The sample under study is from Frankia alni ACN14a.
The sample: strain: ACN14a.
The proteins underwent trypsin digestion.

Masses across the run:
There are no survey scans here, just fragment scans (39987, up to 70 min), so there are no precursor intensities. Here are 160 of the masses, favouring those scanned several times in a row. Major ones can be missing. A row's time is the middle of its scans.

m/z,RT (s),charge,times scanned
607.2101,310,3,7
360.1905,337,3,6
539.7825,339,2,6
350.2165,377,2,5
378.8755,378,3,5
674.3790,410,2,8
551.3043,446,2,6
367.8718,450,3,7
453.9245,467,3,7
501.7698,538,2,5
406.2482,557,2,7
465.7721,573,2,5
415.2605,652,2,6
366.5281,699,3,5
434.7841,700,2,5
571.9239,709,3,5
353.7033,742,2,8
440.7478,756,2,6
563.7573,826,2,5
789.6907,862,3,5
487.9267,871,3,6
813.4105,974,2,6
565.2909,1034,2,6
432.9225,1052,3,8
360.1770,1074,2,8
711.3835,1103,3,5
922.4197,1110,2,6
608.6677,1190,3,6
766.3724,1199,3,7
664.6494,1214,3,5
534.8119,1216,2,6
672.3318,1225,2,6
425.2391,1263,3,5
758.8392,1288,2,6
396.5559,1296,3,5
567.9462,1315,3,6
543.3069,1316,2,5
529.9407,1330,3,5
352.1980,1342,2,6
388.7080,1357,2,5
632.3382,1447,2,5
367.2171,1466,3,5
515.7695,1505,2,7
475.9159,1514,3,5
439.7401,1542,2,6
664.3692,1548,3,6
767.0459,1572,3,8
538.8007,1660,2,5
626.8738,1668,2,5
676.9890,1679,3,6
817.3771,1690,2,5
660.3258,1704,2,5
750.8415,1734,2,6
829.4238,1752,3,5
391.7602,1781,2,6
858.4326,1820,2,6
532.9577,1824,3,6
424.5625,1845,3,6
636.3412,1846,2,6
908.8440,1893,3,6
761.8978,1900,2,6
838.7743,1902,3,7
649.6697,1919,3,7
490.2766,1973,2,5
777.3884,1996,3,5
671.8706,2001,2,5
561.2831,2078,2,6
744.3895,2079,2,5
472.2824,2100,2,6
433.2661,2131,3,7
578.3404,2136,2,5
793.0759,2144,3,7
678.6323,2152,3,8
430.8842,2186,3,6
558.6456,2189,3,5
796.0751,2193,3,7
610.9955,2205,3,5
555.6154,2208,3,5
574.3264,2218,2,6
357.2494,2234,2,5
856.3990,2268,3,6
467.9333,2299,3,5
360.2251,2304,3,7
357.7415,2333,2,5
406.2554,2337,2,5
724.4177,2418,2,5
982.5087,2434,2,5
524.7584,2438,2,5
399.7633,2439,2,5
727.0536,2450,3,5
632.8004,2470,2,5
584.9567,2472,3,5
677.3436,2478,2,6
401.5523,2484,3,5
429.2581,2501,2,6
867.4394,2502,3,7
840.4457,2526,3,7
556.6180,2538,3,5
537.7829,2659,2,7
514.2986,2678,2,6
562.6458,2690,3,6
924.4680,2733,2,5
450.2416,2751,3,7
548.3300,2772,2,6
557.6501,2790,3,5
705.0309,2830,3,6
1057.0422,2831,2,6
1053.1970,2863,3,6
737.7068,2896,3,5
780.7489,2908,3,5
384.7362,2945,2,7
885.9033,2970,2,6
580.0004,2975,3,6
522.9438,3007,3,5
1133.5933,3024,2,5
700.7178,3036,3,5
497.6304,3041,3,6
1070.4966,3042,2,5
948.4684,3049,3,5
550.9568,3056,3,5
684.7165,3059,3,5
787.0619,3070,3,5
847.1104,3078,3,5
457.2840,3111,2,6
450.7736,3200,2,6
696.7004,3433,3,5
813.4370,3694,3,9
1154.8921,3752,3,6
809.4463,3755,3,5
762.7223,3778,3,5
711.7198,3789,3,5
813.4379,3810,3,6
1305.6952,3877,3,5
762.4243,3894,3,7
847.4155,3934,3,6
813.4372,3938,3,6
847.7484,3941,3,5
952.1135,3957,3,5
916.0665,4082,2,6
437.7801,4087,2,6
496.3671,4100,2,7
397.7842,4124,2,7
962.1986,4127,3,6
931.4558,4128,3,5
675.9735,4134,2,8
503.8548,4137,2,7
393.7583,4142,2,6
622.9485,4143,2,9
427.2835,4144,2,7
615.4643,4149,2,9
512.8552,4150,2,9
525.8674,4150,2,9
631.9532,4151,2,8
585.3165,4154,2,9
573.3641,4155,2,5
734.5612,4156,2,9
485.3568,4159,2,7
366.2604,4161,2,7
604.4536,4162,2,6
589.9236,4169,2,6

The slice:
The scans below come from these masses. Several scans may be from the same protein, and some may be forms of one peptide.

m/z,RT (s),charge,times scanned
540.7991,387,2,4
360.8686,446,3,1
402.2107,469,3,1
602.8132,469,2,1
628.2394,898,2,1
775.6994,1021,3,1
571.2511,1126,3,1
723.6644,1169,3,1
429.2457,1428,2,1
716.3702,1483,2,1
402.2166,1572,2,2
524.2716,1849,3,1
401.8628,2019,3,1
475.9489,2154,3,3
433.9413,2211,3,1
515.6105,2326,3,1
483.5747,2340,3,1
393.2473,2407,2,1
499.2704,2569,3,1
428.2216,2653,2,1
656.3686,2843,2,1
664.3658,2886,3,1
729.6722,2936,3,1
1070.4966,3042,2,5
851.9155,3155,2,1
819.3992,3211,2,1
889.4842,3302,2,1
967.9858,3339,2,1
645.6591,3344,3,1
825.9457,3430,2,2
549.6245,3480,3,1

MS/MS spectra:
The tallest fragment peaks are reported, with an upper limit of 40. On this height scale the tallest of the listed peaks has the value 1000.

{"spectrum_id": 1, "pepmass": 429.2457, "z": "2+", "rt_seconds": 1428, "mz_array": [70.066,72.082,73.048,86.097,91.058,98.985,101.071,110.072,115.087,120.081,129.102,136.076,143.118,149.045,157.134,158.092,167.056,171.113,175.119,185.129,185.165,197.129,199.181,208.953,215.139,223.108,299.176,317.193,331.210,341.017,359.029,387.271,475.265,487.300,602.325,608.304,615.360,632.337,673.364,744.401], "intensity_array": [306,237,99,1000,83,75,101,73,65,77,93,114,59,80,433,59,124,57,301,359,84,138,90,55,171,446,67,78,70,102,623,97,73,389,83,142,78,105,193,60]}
Possible sequences:
- LAADGVGVR | 99%
From: Nucleotide-binding protein FRAAL4592 (FRAAL4592, Q0RH01)
Identified fragments: 175.119 is y1 | 331.210 is y3 | 487.300 is y5 | 602.325 is y6 | 673.364 is y7 | 744.401 is y8 | 185.129 is b2 | 158.092 is y1-NH3 | 157.134 is a2 | 72.082 is V immonium | 86.097 is L/I immonium

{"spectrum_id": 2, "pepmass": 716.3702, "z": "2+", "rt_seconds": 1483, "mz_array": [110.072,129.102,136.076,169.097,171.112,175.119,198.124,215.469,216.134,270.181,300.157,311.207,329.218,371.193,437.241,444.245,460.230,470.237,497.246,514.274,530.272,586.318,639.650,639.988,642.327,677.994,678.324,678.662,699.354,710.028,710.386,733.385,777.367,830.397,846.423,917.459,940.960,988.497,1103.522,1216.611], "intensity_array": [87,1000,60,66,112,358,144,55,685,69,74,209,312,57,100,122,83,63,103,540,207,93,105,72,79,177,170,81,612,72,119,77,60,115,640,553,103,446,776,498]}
Possible sequences:
- SKIDAAFGQPGANR | 99%
From: Nucleotide-binding protein FRAAL4592 (FRAAL4592, Q0RH01)
Identified fragments: 175.119 is y1 | 514.274 is y5 | 642.327 is y6 | 699.354 is y7 | 846.423 is y8 | 917.459 is y9 | 988.497 is y10 | 1103.522 is y11 | 1216.611 is y12 | 216.134 is b2 | 329.218 is b3 | 444.245 is b4 | 586.318 is b6 | 733.385 is b7 | 497.246 is y5-NH3 | 198.124 is b2-H2O | 311.207 is b3-H2O | 300.157 is internal IDA | 371.193 is internal IDAA

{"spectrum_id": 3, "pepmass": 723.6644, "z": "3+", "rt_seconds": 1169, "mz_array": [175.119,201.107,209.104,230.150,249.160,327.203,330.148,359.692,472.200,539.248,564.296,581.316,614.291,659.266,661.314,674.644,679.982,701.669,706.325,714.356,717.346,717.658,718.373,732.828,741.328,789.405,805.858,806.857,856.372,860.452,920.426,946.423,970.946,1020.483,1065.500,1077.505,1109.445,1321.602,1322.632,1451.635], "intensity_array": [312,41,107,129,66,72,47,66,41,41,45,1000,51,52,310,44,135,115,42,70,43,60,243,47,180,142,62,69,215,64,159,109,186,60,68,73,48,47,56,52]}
Possible sequences:
- MPTKTEC(cam)PFGC(cam)AAHPTAHR | 99%
From: L-alanine:N-amidino-3-keto-scyllo-inosamine aminotransferase (FRAAL4640, Q0RGV4)
Identified fragments: 175.119 is y1 | 581.316 is y5 | 718.373 is y6 | 359.692 is y6++ | 789.405 is y7 | 860.452 is y8 | 1020.483 is y9 | 1077.505 is y10 | 539.248 is y10++ | 1321.602 is y12 | 661.314 is y12++ | 741.328 is y13++ | 805.858 is y14++ | 856.372 is y15++ | 920.426 is y16++ | 970.946 is y17++ | 679.982 is y18+++ | 330.148 is b3 | 1451.635 is b13 | 564.296 is y5-NH3 | 732.828 is y13-NH3++ | 201.107 is a2 | 717.658 is prec-H2O+++ | 209.104 is internal AH | 230.150 is internal TK | 327.203 is internal PTK

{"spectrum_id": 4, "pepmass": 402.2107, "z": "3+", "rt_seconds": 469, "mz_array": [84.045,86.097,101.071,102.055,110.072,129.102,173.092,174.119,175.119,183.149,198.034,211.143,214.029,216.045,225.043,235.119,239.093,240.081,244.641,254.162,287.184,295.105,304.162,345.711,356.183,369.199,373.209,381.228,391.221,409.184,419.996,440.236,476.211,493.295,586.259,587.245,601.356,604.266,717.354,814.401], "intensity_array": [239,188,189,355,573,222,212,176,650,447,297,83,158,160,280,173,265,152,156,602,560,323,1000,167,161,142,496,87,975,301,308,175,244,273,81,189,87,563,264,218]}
Possible sequences:
- RPHPLQGDER | 99%
From: Nucleotide-binding protein FRAAL4592 (FRAAL4592, Q0RH01)
Identified fragments: 175.119 is y1 | 304.162 is y2 | 476.211 is y4 | 604.266 is y5 | 717.354 is y6 | 814.401 is y7 | 254.162 is b2 | 391.221 is b3 | 244.641 is b4++ | 601.356 is b5 | 586.259 is y5-H2O | 587.245 is y5-NH3 | 373.209 is b3-H2O | 183.149 is internal PL-CO | 211.143 is internal PL | 235.119 is internal PH | 84.045 is E-H2O immonium | 86.097 is L/I immonium | 101.071 is Q immonium | 102.055 is E immonium | 110.072 is H immonium

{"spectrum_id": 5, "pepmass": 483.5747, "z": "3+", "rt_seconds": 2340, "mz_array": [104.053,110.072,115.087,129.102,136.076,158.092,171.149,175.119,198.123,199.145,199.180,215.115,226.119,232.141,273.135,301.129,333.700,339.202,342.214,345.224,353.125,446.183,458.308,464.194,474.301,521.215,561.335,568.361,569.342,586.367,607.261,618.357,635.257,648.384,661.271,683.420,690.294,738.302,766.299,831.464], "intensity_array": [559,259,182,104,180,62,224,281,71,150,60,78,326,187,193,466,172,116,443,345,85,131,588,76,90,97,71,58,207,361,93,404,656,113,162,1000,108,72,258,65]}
Possible sequences:
- HYYGNMPQLLGR | 99%
From: L-alanine:N-amidino-3-keto-scyllo-inosamine aminotransferase (FRAAL4640, Q0RGV4)
Identified fragments: 175.119 is y1 | 232.141 is y2 | 345.224 is y3 | 458.308 is y4 | 586.367 is y5 | 683.420 is y6 | 342.214 is y6++ | 301.129 is b2 | 464.194 is b3 | 521.215 is b4 | 635.257 is b5 | 766.299 is b6 | 158.092 is y1-NH3 | 215.115 is y2-NH3 | 569.342 is y5-NH3 | 333.700 is y6-NH3++ | 446.183 is b3-H2O | 273.135 is a2 | 607.261 is a5 | 738.302 is a6 | 198.123 is internal PQ-CO | 226.119 is internal PQ | 339.202 is internal PQL | 104.053 is M immonium | 110.072 is H immonium | 136.076 is Y immonium
Further peaks fit a co-eluting peptide: VVVGYTGGVGSTVVR (3+), giving 199.145 is b2 | 474.301 is y4 | 561.335 is y5 | 618.357 is y6 | 831.464 is y9

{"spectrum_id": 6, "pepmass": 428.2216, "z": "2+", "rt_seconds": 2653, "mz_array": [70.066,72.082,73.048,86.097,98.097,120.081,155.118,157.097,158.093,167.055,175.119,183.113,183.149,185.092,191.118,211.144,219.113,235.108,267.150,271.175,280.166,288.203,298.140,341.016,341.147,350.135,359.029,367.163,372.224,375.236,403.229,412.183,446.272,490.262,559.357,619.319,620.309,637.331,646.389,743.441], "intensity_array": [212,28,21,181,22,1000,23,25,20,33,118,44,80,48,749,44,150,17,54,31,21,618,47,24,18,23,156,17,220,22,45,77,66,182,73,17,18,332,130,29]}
Possible sequences:
- AFFSDLR | 99%
From: Nucleotide-binding protein FRAAL4592 (FRAAL4592, Q0RH01)
Identified fragments: 175.119 is y1 | 288.203 is y2 | 403.229 is y3 | 490.262 is y4 | 637.331 is y5 | 219.113 is b2 | 158.093 is y1-NH3 | 271.175 is y2-NH3 | 619.319 is y5-H2O | 620.309 is y5-NH3 | 191.118 is a2 | 235.108 is internal FS | 350.135 is internal FSD | 86.097 is L/I immonium | 120.081 is F immonium
Further peaks fit a co-eluting peptide: LPSLASLR (2+), giving 211.144 is b2 | 375.236 is y3 | 446.272 is y4 | 559.357 is y5 | 646.389 is y6 | 743.441 is y7

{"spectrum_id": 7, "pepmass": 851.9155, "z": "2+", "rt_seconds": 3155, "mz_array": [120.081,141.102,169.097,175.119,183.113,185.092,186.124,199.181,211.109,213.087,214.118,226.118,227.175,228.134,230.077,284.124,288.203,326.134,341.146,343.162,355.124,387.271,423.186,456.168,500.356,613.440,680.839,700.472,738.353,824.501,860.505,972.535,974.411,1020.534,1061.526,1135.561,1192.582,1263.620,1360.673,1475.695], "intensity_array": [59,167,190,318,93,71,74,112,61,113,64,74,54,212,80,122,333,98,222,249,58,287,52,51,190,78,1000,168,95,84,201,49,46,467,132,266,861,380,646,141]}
Possible sequences:
- LNDPAGDC(cam)C(cam)SLLVLR | 99%
From: L-alanine:N-amidino-3-keto-scyllo-inosamine aminotransferase (FRAAL4640, Q0RGV4)
Identified fragments: 175.119 is y1 | 288.203 is y2 | 387.271 is y3 | 500.356 is y4 | 613.440 is y5 | 700.472 is y6 | 860.505 is y7 | 1020.534 is y8 | 1135.561 is y9 | 1192.582 is y10 | 1263.620 is y11 | 1360.673 is y12 | 680.839 is y12++ | 1475.695 is y13 | 738.353 is y13++ | 228.134 is b2 | 343.162 is b3 | 211.109 is b2-NH3 | 326.134 is b3-NH3 | 423.186 is b4-NH3 | 141.102 is internal PA-CO | 169.097 is internal PA | 185.092 is internal DP-CO | 199.181 is internal LL-CO | 213.087 is internal DP | 226.118 is internal PAG | 227.175 is internal LL | 230.077 is internal ND | 284.124 is internal DPA | 341.146 is internal DPAG

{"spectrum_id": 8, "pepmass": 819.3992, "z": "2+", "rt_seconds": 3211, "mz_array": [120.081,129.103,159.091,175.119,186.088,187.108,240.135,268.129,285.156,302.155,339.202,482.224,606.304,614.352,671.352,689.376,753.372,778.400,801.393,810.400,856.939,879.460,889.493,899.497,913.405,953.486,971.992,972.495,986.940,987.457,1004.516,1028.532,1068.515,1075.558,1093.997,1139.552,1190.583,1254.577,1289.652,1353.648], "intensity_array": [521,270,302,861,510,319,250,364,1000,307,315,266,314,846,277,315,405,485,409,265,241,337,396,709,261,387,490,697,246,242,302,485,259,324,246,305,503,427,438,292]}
Possible sequences:
- QGVVDADSLFGM(ox)NLR | 99%
From: L-alanine:N-amidino-3-keto-scyllo-inosamine aminotransferase (FRAAL4640, Q0RGV4)
Identified fragments: 175.119 is y1 | 606.304 is y5 | 753.372 is y6 | 953.486 is y8 | 1068.515 is y9 | 1139.552 is y10 | 1254.577 is y11 | 1353.648 is y12 | 186.088 is b2 | 285.156 is b3 | 689.376 is y6-CH4SO | 889.493 is y8-CH4SO | 1004.516 is y9-CH4SO | 1075.558 is y10-CH4SO | 1190.583 is y11-CH4SO | 1289.652 is y12-CH4SO | 268.129 is b3-NH3 | 482.224 is b5-NH3 | 810.400 is prec-H2O++ | 120.081 is F immonium

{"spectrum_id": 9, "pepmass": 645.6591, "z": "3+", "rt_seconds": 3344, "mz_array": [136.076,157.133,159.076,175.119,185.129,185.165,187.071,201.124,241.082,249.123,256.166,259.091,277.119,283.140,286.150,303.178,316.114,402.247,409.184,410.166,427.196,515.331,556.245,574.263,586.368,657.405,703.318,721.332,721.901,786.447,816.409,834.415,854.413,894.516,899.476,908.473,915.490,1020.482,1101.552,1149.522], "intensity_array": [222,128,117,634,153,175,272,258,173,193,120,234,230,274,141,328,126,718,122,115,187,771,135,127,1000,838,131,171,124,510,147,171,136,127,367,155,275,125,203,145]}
Possible sequences:
- SGPGQFFLGEEEAALVQR | 99%
From: L-alanine:N-amidino-3-keto-scyllo-inosamine aminotransferase (FRAAL4640, Q0RGV4)
Identified fragments: 175.119 is y1 | 303.178 is y2 | 402.247 is y3 | 515.331 is y4 | 586.368 is y5 | 657.405 is y6 | 786.447 is y7 | 915.490 is y8 | 1101.552 is y10 | 427.196 is b5 | 574.263 is b6 | 721.332 is b7 | 834.415 is b8 | 1020.482 is b10 | 1149.522 is b11 | 286.150 is y2-NH3 | 409.184 is b5-H2O | 410.166 is b5-NH3 | 703.318 is b7-H2O | 816.409 is b8-H2O | 157.133 is internal AL-CO | 159.076 is internal GE-CO | 185.129 is internal AL | 187.071 is internal GE | 241.082 is internal EE-H2O | 256.166 is internal AAL | 259.091 is internal EE | 283.140 is internal PGQ | 316.114 is internal GEE

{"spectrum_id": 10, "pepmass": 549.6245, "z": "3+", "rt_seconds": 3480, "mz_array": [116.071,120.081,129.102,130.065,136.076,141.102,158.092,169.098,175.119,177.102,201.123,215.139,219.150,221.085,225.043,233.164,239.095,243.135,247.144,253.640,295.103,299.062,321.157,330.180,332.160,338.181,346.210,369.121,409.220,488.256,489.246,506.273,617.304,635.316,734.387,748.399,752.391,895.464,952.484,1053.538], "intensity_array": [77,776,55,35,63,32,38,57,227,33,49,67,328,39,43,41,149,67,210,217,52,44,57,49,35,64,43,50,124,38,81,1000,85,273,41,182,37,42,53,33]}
Possible sequences:
- FVVFTTGFLEPAYR | 99%
From: GTPase Der (der, Q0RNI4)
Identified fragments: 175.119 is y1 | 338.181 is y2 | 409.220 is y3 | 506.273 is y4 | 253.640 is y4++ | 635.316 is y5 | 748.399 is y6 | 895.464 is y7 | 952.484 is y8 | 1053.538 is y9 | 247.144 is b2 | 346.210 is b3 | 158.092 is y1-NH3 | 321.157 is y2-NH3 | 489.246 is y4-NH3 | 617.304 is y5-H2O | 734.387 is b7-H2O | 219.150 is a2 | 141.102 is internal PA-CO | 169.098 is internal PA | 215.139 is internal LE-CO | 243.135 is internal LE | 332.160 is internal PAY | 120.081 is F immonium | 136.076 is Y immonium

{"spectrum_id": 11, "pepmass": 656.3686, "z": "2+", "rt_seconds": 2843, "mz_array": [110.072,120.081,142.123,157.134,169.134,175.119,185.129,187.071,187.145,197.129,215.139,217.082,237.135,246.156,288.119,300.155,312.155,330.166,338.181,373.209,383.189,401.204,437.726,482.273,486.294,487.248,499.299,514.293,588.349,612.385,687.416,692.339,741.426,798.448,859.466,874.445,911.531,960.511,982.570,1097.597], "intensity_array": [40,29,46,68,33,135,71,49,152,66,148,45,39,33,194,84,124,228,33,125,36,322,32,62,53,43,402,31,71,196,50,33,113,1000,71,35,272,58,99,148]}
Possible sequences:
- LTDAIGEIPGVAR | 99%
From: L-alanine:N-amidino-3-keto-scyllo-inosamine aminotransferase (FRAAL4640, Q0RGV4)
Identified fragments: 175.119 is y1 | 246.156 is y2 | 499.299 is y5 | 612.385 is y6 | 741.426 is y7 | 798.448 is y8 | 911.531 is y9 | 982.570 is y10 | 1097.597 is y11 | 215.139 is b2 | 330.166 is b3 | 401.204 is b4 | 514.293 is b5 | 482.273 is y5-NH3 | 197.129 is b2-H2O | 312.155 is b3-H2O | 383.189 is b4-H2O | 187.145 is a2 | 373.209 is a4 | 486.294 is a5 | 157.134 is internal AI-CO | 185.129 is internal AI | 187.071 is internal DA | 217.082 is internal TD | 288.119 is internal TDA | 300.155 is internal DAI
Further peaks fit a co-eluting peptide: VHTPAGEVTLTGDVSAVVGR (3+), giving 237.135 is b2 | 338.181 is b3 | 588.349 is y6 | 687.416 is y7 | 692.339 is b7 | 859.466 is y9 | 960.511 is y10

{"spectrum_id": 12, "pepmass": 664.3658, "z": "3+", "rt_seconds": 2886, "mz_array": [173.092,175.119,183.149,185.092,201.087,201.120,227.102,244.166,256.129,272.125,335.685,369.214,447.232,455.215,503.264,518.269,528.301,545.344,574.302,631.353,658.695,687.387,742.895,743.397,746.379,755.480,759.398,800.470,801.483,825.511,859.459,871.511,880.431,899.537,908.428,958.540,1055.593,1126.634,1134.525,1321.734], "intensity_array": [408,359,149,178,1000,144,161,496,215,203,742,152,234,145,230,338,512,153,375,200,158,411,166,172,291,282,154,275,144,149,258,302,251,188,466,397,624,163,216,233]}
Possible sequences:
- RLREDFGFAGSPIAISVR | 90%
From: GTPase Der (der, Q0RNI4)
Identified fragments: 175.119 is y1 | 545.344 is y5 | 755.480 is y7 | 899.537 is y9 | 1321.734 is y13 | 335.685 is b5++ | 759.398 is b14++ | 859.459 is b16++ | 658.695 is prec-NH3+++ | 369.214 is internal SPIA

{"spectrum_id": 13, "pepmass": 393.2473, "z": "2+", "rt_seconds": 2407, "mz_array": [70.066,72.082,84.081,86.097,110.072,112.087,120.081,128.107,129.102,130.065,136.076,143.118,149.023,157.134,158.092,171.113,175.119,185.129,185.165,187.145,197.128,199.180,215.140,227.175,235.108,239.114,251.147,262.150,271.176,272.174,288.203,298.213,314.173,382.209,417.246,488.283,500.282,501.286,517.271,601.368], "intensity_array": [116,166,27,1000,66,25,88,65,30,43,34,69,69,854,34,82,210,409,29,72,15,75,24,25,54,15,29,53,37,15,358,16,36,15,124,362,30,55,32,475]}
Possible sequences:
- ALLAELR | 99%
From: Nucleotide-binding protein FRAAL4592 (FRAAL4592, Q0RH01)
Identified fragments: 175.119 is y1 | 288.203 is y2 | 417.246 is y3 | 488.283 is y4 | 601.368 is y5 | 185.129 is b2 | 298.213 is b3 | 158.092 is y1-NH3 | 271.176 is y2-NH3 | 157.134 is a2 | 199.180 is internal LL-CO | 227.175 is internal LL | 314.173 is internal LAE | 86.097 is L/I immonium | 112.087 is R-NH3 immonium

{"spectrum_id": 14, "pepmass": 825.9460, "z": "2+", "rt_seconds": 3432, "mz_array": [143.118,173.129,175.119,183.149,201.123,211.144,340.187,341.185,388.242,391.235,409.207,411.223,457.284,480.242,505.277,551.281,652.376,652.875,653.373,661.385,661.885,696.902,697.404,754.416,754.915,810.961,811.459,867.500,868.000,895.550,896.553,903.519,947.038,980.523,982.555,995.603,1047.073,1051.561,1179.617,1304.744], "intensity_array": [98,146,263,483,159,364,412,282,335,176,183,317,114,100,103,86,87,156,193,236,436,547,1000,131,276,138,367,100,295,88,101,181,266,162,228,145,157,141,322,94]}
Possible sequences:
- SLGTIGAAGAFSLNPFK | 90%
From: L-alanine:N-amidino-3-keto-scyllo-inosamine aminotransferase (FRAAL4640, Q0RGV4)
Identified fragments: 391.235 is y3 | 505.277 is y4 | 980.523 is y9 | 1051.561 is y10 | 1179.617 is y12 | 201.123 is b2 | 341.185 is b4-H2O | 173.129 is a2

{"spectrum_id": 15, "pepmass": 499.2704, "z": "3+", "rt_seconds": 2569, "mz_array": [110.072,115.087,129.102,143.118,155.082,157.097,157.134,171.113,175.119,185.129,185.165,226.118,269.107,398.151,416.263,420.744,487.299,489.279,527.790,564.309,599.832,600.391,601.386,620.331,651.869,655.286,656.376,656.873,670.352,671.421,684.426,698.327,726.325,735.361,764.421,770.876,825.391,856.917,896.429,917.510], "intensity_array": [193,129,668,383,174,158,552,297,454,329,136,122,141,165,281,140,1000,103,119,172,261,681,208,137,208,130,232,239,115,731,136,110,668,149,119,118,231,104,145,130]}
Possible sequences:
- MHELSGAVALAQLR | 90%
From: L-alanine:N-amidino-3-keto-scyllo-inosamine aminotransferase (FRAAL4640, Q0RGV4)
Identified fragments: 175.119 is y1 | 416.263 is y3 | 487.299 is y4 | 671.421 is y6 | 269.107 is b2 | 398.151 is b3 | 655.286 is b6 | 726.325 is b7 | 825.391 is b8 | 896.429 is b9 | 698.327 is a7 | 143.118 is internal AV-CO | 157.134 is internal AL-CO | 171.113 is internal AV | 185.129 is internal AL | 110.072 is H immonium

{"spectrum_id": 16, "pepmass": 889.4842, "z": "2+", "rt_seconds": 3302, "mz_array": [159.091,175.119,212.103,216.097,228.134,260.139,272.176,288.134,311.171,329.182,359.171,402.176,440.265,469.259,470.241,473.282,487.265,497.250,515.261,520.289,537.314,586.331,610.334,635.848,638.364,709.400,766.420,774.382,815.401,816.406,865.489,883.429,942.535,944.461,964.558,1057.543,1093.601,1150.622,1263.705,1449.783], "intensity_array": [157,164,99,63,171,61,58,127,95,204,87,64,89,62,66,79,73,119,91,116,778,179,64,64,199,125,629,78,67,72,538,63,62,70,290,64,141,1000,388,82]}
Possible sequences:
- LNTWLGEVVGATPPPAR | 99%
From: GTPase Der (der, Q0RNI4)
Identified fragments: 175.119 is y1 | 440.265 is y4 | 537.314 is y5 | 638.364 is y6 | 709.400 is y7 | 766.420 is y8 | 865.489 is y9 | 964.558 is y10 | 1093.601 is y11 | 1150.622 is y12 | 1263.705 is y13 | 1449.783 is y14 | 228.134 is b2 | 329.182 is b3 | 515.261 is b4 | 520.289 is y5-NH3 | 311.171 is b3-H2O | 497.250 is b4-H2O | 610.334 is b5-H2O | 487.265 is a4 | 216.097 is internal NT | 260.139 is internal TW-CO | 288.134 is internal TW | 402.176 is internal NTW | 159.091 is W immonium

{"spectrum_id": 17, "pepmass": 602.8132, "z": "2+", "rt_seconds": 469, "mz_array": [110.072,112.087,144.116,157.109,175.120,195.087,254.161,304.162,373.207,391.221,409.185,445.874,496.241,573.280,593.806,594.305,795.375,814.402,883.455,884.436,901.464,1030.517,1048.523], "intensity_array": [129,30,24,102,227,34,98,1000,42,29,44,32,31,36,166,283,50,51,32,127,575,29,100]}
The same neutral mass as scan 4, at another charge and at about the same time. Recurring here: scan 4's b2, b3, y1, y2 and y7.
Possible sequences:
- RPHPLQGDER | 99%
From: Nucleotide-binding protein FRAAL4592 (FRAAL4592, Q0RH01)
Identified fragments: 175.120 is y1 | 304.162 is y2 | 814.402 is y7 | 1048.523 is y9 | 254.161 is b2 | 391.221 is b3 | 901.464 is b8 | 1030.517 is b9 | 157.109 is y1-H2O | 373.207 is b3-H2O | 883.455 is b8-H2O | 884.436 is b8-NH3 | 593.806 is prec-H2O++ | 594.305 is prec-NH3++ | 110.072 is H immonium | 112.087 is R-NH3 immonium

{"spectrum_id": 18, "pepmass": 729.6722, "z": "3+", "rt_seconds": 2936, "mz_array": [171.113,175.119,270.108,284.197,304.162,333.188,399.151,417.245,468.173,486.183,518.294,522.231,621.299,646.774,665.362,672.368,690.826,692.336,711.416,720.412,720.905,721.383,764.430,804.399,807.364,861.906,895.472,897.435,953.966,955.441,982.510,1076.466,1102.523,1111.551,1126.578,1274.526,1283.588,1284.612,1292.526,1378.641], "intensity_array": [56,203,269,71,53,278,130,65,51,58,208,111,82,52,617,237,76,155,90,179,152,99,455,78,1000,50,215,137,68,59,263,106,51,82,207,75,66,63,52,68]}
Possible sequences:
- YRSDVADPGDESMVFTLER | 99%
From: L-alanine:N-amidino-3-keto-scyllo-inosamine aminotransferase (FRAAL4640, Q0RGV4)
Identified fragments: 175.119 is y1 | 304.162 is y2 | 417.245 is y3 | 518.294 is y4 | 665.362 is y5 | 333.188 is y5++ | 764.430 is y6 | 895.472 is y7 | 982.510 is y8 | 1111.551 is y9 | 1283.588 is y11 | 690.826 is y12++ | 522.231 is b4 | 621.299 is b5 | 692.336 is b6 | 807.364 is b7 | 1076.466 is b10 | 646.774 is b12++ | 1274.526 is b12-H2O | 171.113 is internal VA | 270.108 is internal DPG | 399.151 is internal PGDE | 486.183 is internal PGDES

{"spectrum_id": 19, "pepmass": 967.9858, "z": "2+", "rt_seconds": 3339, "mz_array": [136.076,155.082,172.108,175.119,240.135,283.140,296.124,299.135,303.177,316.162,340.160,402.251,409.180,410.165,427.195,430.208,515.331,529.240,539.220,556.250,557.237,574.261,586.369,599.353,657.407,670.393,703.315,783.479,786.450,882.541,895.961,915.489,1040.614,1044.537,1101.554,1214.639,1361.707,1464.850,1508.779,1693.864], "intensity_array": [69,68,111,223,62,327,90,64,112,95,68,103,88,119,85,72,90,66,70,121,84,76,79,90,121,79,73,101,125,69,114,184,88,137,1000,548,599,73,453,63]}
The same neutral mass as scan 9, in a different charge state and at about the same time. Shared peaks include that scan's y2, y3, y4, y5, y6, y7, y8 and y10.
Possible sequences:
- SGPGQFFLGEEEAALVQR | 99%
From: L-alanine:N-amidino-3-keto-scyllo-inosamine aminotransferase (FRAAL4640, Q0RGV4)
Identified fragments: 175.119 is y1 | 303.177 is y2 | 402.251 is y3 | 515.331 is y4 | 586.369 is y5 | 657.407 is y6 | 786.450 is y7 | 915.489 is y8 | 1044.537 is y9 | 1101.554 is y10 | 1214.639 is y11 | 1361.707 is y12 | 1508.779 is y13 | 1693.864 is y15 | 895.961 is y16++ | 299.135 is b4 | 427.195 is b5 | 574.261 is b6 | 409.180 is b5-H2O | 410.165 is b5-NH3 | 556.250 is b6-H2O | 557.237 is b6-NH3 | 703.315 is b7-H2O | 155.082 is internal GP | 283.140 is internal PGQ | 340.160 is internal GPGQ | 430.208 is internal PGQF

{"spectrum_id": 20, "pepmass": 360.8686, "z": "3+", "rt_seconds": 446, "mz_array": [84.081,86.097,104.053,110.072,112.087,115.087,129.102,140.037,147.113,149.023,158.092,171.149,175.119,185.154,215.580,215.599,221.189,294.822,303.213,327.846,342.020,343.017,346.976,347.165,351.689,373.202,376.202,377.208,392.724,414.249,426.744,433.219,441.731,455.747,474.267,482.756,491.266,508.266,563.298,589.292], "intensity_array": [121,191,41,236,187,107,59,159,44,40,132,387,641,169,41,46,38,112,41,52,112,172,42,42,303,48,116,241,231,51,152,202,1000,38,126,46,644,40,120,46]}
Possible sequences:
- VVHRDLGRE | 95%
From: Nucleotide-binding protein FRAAL4592 (FRAAL4592, Q0RH01)
Identified fragments: 474.267 is y4 | 589.292 is y5 | 373.202 is y6++ | 441.731 is y7++ | 294.822 is y7+++ | 491.266 is y8++ | 327.846 is y8+++ | 433.219 is y7-NH3++ | 482.756 is y8-NH3++ | 171.149 is a2 | 508.266 is internal VHRD | 86.097 is L/I immonium | 110.072 is H immonium | 112.087 is R-NH3 immonium

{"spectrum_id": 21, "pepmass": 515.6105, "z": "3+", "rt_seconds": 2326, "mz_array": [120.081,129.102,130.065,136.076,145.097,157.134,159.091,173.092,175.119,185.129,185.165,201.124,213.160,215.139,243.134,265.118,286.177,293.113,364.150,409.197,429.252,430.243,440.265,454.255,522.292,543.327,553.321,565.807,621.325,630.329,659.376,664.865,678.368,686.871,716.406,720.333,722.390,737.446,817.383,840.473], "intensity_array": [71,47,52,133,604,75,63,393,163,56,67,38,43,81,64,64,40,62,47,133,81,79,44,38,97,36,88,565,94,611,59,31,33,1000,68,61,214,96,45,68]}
Possible sequences:
- TALESWGTRIPTGR | 99%
From: GTPase Der (der, Q0RNI4)
Identified fragments: 175.119 is y1 | 430.243 is y4 | 543.327 is y5 | 429.252 is y8++ | 522.292 is y9++ | 565.807 is y10++ | 630.329 is y11++ | 686.871 is y12++ | 722.390 is y13++ | 173.092 is b2 | 286.177 is b3 | 840.473 is y8-NH3 | 621.325 is y11-H2O++ | 145.097 is a2 | 157.134 is internal AL-CO | 185.129 is internal AL | 215.139 is internal LE-CO | 243.134 is internal LE | 159.091 is W immonium

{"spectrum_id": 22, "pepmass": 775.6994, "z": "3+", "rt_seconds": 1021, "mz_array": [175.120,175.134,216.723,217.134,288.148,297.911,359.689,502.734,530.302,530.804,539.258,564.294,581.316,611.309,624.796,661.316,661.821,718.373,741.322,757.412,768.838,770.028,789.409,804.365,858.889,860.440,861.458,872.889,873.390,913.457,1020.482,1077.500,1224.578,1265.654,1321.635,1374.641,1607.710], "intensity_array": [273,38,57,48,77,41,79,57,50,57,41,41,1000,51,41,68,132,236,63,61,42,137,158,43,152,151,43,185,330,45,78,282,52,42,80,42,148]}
Compared with scan 3, this peptide measures about 156.11 Da heavier. Shared peaks include scan 3's y6++, y7, y8, y9, y10, y10++, y12++ and y13++. Moved by the same mass: that scan's b13 to 1607.710 (b14 here).
Possible sequences:
- RMPTKTEC(cam)PFGC(cam)AAHPTAHR | 99%
From: L-alanine:N-amidino-3-keto-scyllo-inosamine aminotransferase (FRAAL4640, Q0RGV4)
Identified fragments: 175.120 is y1 | 581.316 is y5 | 718.373 is y6 | 359.689 is y6++ | 789.409 is y7 | 860.440 is y8 | 1020.482 is y9 | 1077.500 is y10 | 539.258 is y10++ | 1224.578 is y11 | 1321.635 is y12 | 661.316 is y12++ | 741.322 is y13++ | 288.148 is b2 | 502.734 is b8++ | 624.796 is b10++ | 768.838 is b13++ | 1607.710 is b14 | 804.365 is b14++ | 872.889 is b15++ | 564.294 is y5-NH3 | 770.028 is prec-NH3+++ | 873.390 is b15++ isotope

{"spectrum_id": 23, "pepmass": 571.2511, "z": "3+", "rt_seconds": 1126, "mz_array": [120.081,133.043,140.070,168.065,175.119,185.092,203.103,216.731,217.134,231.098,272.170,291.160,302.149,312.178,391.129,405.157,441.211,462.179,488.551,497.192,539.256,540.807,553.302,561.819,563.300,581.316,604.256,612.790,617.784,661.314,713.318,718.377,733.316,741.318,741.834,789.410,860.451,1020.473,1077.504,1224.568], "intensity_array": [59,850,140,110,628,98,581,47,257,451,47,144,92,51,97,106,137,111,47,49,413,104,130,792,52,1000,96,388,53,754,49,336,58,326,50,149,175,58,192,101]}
Against scan 3, the neutral mass is about 457.24 Da lighter. Recurring here: scan 3's y5, y6, y7, y8, y9, y10, y10++ and y12++.
Possible sequences:
- TEC(cam)PFGC(cam)AAHPTAHR | 99%
From: L-alanine:N-amidino-3-keto-scyllo-inosamine aminotransferase (FRAAL4640, Q0RGV4)
Identified fragments: 175.119 is y1 | 312.178 is y2 | 581.316 is y5 | 291.160 is y5++ | 718.377 is y6 | 789.410 is y7 | 860.451 is y8 | 1020.473 is y9 | 1077.504 is y10 | 539.256 is y10++ | 1224.568 is y11 | 612.790 is y11++ | 661.314 is y12++ | 441.211 is y12+++ | 231.098 is b2 | 391.129 is b3 | 563.300 is y5-H2O | 203.103 is a2 | 302.149 is internal PFG | 405.157 is internal C(cam)PF | 462.179 is internal C(cam)PFG | 604.256 is internal PFGC(cam)AA | 120.081 is F immonium | 133.043 is C(cam) immonium

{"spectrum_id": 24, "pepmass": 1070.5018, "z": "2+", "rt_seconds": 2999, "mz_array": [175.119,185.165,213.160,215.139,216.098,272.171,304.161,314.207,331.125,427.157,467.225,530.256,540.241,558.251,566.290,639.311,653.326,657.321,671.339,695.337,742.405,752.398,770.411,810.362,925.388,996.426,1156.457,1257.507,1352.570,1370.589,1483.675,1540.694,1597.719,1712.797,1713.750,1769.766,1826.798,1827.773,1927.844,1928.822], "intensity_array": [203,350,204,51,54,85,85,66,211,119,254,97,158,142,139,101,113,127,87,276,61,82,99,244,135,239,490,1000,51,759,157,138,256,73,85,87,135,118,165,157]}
Possible sequences:
- VITGGDGGLLTC(cam)ADDEVYER | 99%
From: L-alanine:N-amidino-3-keto-scyllo-inosamine aminotransferase (FRAAL4640, Q0RGV4)
Identified fragments: 175.119 is y1 | 304.161 is y2 | 467.225 is y3 | 566.290 is y4 | 695.337 is y5 | 810.362 is y6 | 925.388 is y7 | 996.426 is y8 | 1156.457 is y9 | 1257.507 is y10 | 1370.589 is y11 | 1483.675 is y12 | 1540.694 is y13 | 1597.719 is y14 | 1769.766 is y16 | 1826.798 is y17 | 1927.844 is y18 | 213.160 is b2 | 314.207 is b3 | 657.321 is b8 | 770.411 is b9 | 1352.570 is y11-H2O | 639.311 is b8-H2O | 752.398 is b9-H2O | 185.165 is a2 | 742.405 is a9 | 215.139 is internal IT | 216.098 is internal TGG | 331.125 is internal TGGD

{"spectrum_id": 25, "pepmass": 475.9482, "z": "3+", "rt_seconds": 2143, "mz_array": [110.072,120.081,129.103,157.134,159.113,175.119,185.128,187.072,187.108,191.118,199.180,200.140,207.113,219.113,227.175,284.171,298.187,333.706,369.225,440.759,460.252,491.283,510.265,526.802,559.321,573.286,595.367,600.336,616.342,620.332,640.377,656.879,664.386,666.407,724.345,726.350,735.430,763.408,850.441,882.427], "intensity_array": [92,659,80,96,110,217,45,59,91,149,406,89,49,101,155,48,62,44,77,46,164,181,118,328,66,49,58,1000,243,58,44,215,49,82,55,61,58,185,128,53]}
Possible sequences:
- ILFATQAGVRPPR | 99%
From: GTPase Der (der, Q0RNI4)
Identified fragments: 175.119 is y1 | 369.225 is y3 | 440.759 is y8++ | 491.283 is y9++ | 526.802 is y10++ | 600.336 is y11++ | 656.879 is y12++ | 227.175 is b2 | 664.386 is y6-NH3 | 735.430 is y7-NH3 | 199.180 is a2 | 191.118 is internal FA-CO | 219.113 is internal FA | 120.081 is F immonium
Further peaks fit a co-eluting peptide: VSFGVGVER (2+), giving 187.108 is b2 | 460.252 is y4 | 559.321 is y5 | 616.342 is y6 | 763.408 is y7 | 850.441 is y8

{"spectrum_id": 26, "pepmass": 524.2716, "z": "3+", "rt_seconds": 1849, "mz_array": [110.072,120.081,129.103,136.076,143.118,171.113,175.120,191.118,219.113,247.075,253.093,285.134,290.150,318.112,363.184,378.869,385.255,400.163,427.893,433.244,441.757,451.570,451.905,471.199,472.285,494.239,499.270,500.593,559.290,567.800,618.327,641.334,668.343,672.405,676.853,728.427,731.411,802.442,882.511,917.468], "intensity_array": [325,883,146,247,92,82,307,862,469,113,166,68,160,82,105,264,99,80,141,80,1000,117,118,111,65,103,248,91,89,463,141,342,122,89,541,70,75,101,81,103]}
Possible sequences:
- AFAFHDHGFRPLR | 99%
From: L-alanine:N-amidino-3-keto-scyllo-inosamine aminotransferase (FRAAL4640, Q0RGV4)
Identified fragments: 175.120 is y1 | 385.255 is y3 | 882.511 is y7 | 441.757 is y7++ | 499.270 is y8++ | 567.800 is y9++ | 641.334 is y10++ | 427.893 is y10+++ | 676.853 is y11++ | 451.570 is y11+++ | 500.593 is y12+++ | 219.113 is b2 | 290.150 is b3 | 728.427 is y6-NH3 | 433.244 is y7-NH3++ | 559.290 is y9-NH3++ | 668.343 is y11-NH3++ | 191.118 is a2 | 253.093 is internal HD | 285.134 is internal FH | 400.163 is internal FHD | 471.199 is internal AFHD | 110.072 is H immonium | 120.081 is F immonium | 451.905 is y11+++ isotope

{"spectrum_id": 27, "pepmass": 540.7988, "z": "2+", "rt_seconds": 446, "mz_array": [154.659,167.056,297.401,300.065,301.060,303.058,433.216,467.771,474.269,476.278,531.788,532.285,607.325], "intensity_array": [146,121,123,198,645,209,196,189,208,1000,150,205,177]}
Possible sequences:
- VVHRDLGRE | 50%
From: Nucleotide-binding protein FRAAL4592 (FRAAL4592, Q0RH01), if the peptide is right
Identified fragments: 474.269 is y4 | 607.325 is b5 | 433.216 is y7-NH3++ | 531.788 is prec-H2O++ | 532.285 is prec-NH3++

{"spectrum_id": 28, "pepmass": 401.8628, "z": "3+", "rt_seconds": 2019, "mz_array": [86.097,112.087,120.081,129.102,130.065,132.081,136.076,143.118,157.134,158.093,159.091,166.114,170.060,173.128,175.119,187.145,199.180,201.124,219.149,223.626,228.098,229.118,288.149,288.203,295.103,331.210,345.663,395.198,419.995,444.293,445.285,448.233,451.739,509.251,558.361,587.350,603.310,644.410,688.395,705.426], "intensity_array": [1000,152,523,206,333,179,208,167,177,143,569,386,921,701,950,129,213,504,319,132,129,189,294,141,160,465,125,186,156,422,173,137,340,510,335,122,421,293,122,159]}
Possible sequences:
- WDLVDEDRR | 99%
From: GTPase Der (der, Q0RNI4)
Identified fragments: 175.119 is y1 | 166.114 is y2++ | 223.626 is y3++ | 288.149 is y4++ | 345.663 is y5++ | 395.198 is y6++ | 451.739 is y7++ | 509.251 is y8++ | 158.093 is y1-NH3 | 86.097 is L/I immonium | 112.087 is R-NH3 immonium | 159.091 is W immonium

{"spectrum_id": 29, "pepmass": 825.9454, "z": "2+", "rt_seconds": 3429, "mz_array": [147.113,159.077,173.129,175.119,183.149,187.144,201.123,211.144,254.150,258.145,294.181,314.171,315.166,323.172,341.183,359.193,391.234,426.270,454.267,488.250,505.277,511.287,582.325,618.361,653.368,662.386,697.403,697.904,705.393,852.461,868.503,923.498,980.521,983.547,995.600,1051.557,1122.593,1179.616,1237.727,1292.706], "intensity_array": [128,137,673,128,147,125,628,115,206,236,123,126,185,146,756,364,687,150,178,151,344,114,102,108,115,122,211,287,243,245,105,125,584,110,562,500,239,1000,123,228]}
Same precursor as scan 14 and at about the same time. Recurring here: scan 14's b2, y3, y4, y9, y10 and y12.
Possible sequences:
- SLGTIGAAGAFSLNPFK | 99%
From: L-alanine:N-amidino-3-keto-scyllo-inosamine aminotransferase (FRAAL4640, Q0RGV4)
Identified fragments: 147.113 is y1 | 294.181 is y2 | 391.234 is y3 | 505.277 is y4 | 618.361 is y5 | 705.393 is y6 | 852.461 is y7 | 923.498 is y8 | 980.521 is y9 | 1051.557 is y10 | 1122.593 is y11 | 1179.616 is y12 | 1292.706 is y13 | 201.123 is b2 | 258.145 is b3 | 359.193 is b4 | 488.250 is y4-NH3 | 341.183 is b4-H2O | 454.267 is b5-H2O | 511.287 is b6-H2O | 582.325 is b7-H2O | 653.368 is b8-H2O | 173.129 is a2 | 159.077 is internal GT | 315.166 is internal SLN

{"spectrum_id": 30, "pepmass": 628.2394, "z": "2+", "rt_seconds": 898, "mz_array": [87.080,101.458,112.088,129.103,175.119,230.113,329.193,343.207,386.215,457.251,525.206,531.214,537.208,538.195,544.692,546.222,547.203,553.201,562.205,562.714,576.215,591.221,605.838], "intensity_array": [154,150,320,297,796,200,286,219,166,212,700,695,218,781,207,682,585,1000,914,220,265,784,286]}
Possible sequences: no reliable match

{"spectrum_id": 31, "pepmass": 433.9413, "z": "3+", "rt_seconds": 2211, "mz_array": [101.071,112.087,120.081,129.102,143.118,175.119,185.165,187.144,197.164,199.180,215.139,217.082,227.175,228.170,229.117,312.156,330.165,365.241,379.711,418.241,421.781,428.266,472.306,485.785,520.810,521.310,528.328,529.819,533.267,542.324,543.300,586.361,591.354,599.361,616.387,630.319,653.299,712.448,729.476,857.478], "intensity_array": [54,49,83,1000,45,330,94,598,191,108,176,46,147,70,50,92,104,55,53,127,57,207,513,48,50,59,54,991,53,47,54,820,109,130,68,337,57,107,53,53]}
Possible sequences:
- KIDTILATLRR | 99%
From: L-alanine:N-amidino-3-keto-scyllo-inosamine aminotransferase (FRAAL4640, Q0RGV4)
Identified fragments: 175.119 is y1 | 616.387 is y5 | 729.476 is y6 | 365.241 is y6++ | 421.781 is y7++ | 472.306 is y8++ | 529.819 is y9++ | 586.361 is y10++ | 528.328 is y4-NH3 | 599.361 is y5-NH3 | 712.448 is y6-NH3 | 520.810 is y9-H2O++ | 521.310 is y9-NH3++ | 428.266 is prec-NH3+++ | 199.180 is internal IL-CO | 217.082 is internal DT | 227.175 is internal IL | 229.117 is internal ID | 312.156 is internal IDT-H2O | 330.165 is internal IDT | 112.087 is R-NH3 immonium
Further peaks fit a co-eluting peptide: TLILVKPDGVSR (3+), giving 215.139 is b2 | 418.241 is y4 | 533.267 is y5 | 630.319 is y6 | 857.478 is y8

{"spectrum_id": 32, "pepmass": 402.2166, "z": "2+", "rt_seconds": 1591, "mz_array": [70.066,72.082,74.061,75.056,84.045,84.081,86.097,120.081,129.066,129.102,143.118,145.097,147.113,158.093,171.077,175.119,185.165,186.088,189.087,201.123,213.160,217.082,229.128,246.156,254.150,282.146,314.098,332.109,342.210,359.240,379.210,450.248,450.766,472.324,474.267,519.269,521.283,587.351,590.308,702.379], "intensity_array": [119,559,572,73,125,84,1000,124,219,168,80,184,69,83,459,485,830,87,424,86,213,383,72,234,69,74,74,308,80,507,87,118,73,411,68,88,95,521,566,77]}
Possible sequences:
- TDDILAR | 98%
From: L-alanine:N-amidino-3-keto-scyllo-inosamine aminotransferase (FRAAL4640, Q0RGV4)
Identified fragments: 175.119 is y1 | 246.156 is y2 | 359.240 is y3 | 472.324 is y4 | 587.351 is y5 | 702.379 is y6 | 217.082 is b2 | 332.109 is b3 | 158.093 is y1-NH3 | 229.128 is y2-NH3 | 342.210 is y3-NH3 | 314.098 is b3-H2O | 74.061 is a1 | 189.087 is a2 | 86.097 is L/I immonium

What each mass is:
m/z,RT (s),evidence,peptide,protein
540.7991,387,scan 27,VVHRDLGRE (uncertain),"FRAAL4592, if the peptide is right"
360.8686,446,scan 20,VVHRDLGRE,FRAAL4592
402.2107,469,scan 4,RPHPLQGDER,FRAAL4592
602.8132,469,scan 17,RPHPLQGDER,FRAAL4592
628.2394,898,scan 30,not assigned,-
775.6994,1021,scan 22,RMPTKTEC(cam)PFGC(cam)AAHPTAHR,L-alanine:N-amidino-3-keto-scyllo-inosamine aminotransferase (Q0RGV4)
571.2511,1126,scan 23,TEC(cam)PFGC(cam)AAHPTAHR,L-alanine:N-amidino-3-keto-scyllo-inosamine aminotransferase (Q0RGV4)
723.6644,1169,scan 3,MPTKTEC(cam)PFGC(cam)AAHPTAHR,L-alanine:N-amidino-3-keto-scyllo-inosamine aminotransferase (Q0RGV4)
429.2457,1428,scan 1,LAADGVGVR,FRAAL4592
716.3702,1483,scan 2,SKIDAAFGQPGANR,FRAAL4592
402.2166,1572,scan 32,TDDILAR,L-alanine:N-amidino-3-keto-scyllo-inosamine aminotransferase (Q0RGV4)
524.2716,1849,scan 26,AFAFHDHGFRPLR,L-alanine:N-amidino-3-keto-scyllo-inosamine aminotransferase (Q0RGV4)
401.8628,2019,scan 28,WDLVDEDRR,der
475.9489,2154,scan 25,ILFATQAGVRPPR,der
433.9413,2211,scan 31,KIDTILATLRR,L-alanine:N-amidino-3-keto-scyllo-inosamine aminotransferase (Q0RGV4)
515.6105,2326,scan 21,TALESWGTRIPTGR,der
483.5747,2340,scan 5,HYYGNMPQLLGR,L-alanine:N-amidino-3-keto-scyllo-inosamine aminotransferase (Q0RGV4)
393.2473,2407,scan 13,ALLAELR,FRAAL4592
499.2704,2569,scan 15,MHELSGAVALAQLR,L-alanine:N-amidino-3-keto-scyllo-inosamine aminotransferase (Q0RGV4)
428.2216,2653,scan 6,AFFSDLR,FRAAL4592
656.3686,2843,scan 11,LTDAIGEIPGVAR,L-alanine:N-amidino-3-keto-scyllo-inosamine aminotransferase (Q0RGV4)
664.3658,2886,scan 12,RLREDFGFAGSPIAISVR,der
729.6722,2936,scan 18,YRSDVADPGDESMVFTLER,L-alanine:N-amidino-3-keto-scyllo-inosamine aminotransferase (Q0RGV4)
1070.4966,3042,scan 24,VITGGDGGLLTC(cam)ADDEVYER,L-alanine:N-amidino-3-keto-scyllo-inosamine aminotransferase (Q0RGV4)
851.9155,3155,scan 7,LNDPAGDC(cam)C(cam)SLLVLR,L-alanine:N-amidino-3-keto-scyllo-inosamine aminotransferase (Q0RGV4)
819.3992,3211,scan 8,QGVVDADSLFGM(ox)NLR,L-alanine:N-amidino-3-keto-scyllo-inosamine aminotransferase (Q0RGV4)
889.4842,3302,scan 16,LNTWLGEVVGATPPPAR,der
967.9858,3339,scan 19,SGPGQFFLGEEEAALVQR,L-alanine:N-amidino-3-keto-scyllo-inosamine aminotransferase (Q0RGV4)
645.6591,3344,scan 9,SGPGQFFLGEEEAALVQR,L-alanine:N-amidino-3-keto-scyllo-inosamine aminotransferase (Q0RGV4)
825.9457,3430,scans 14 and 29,SLGTIGAAGAFSLNPFK,L-alanine:N-amidino-3-keto-scyllo-inosamine aminotransferase (Q0RGV4)
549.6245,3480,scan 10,FVVFTTGFLEPAYR,der

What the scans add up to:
- Scans 1, 2, 4, 6, 13, 17 and 20: 6 peptides of Nucleotide-binding protein FRAAL4592 (FRAAL4592, Q0RH01). These scans cover residues 69-75, 109-118, 128-134, 153-166 and 272-289 of its 289 residues. Scan 27 may belong here too.
- Scans 3, 5, 7, 8, 9, 11, 14, 15, 18, 19, 22, 23, 24, 26, 29, 31 and 32: 15 peptides of L-alanine:N-amidino-3-keto-scyllo-inosamine aminotransferase (FRAAL4640, Q0RGV4). These scans cover residues 2-19, 29-47, 173-262, 267-279, 282-296, 321-352 and 361-367 of its 420 residues.
- Scans 10, 12, 16, 21, 25 and 28: 6 peptides of GTPase Der (der, Q0RNI4). These scans cover residues 356-364, 403-433, 440-466 and 472-489 of its 502 residues.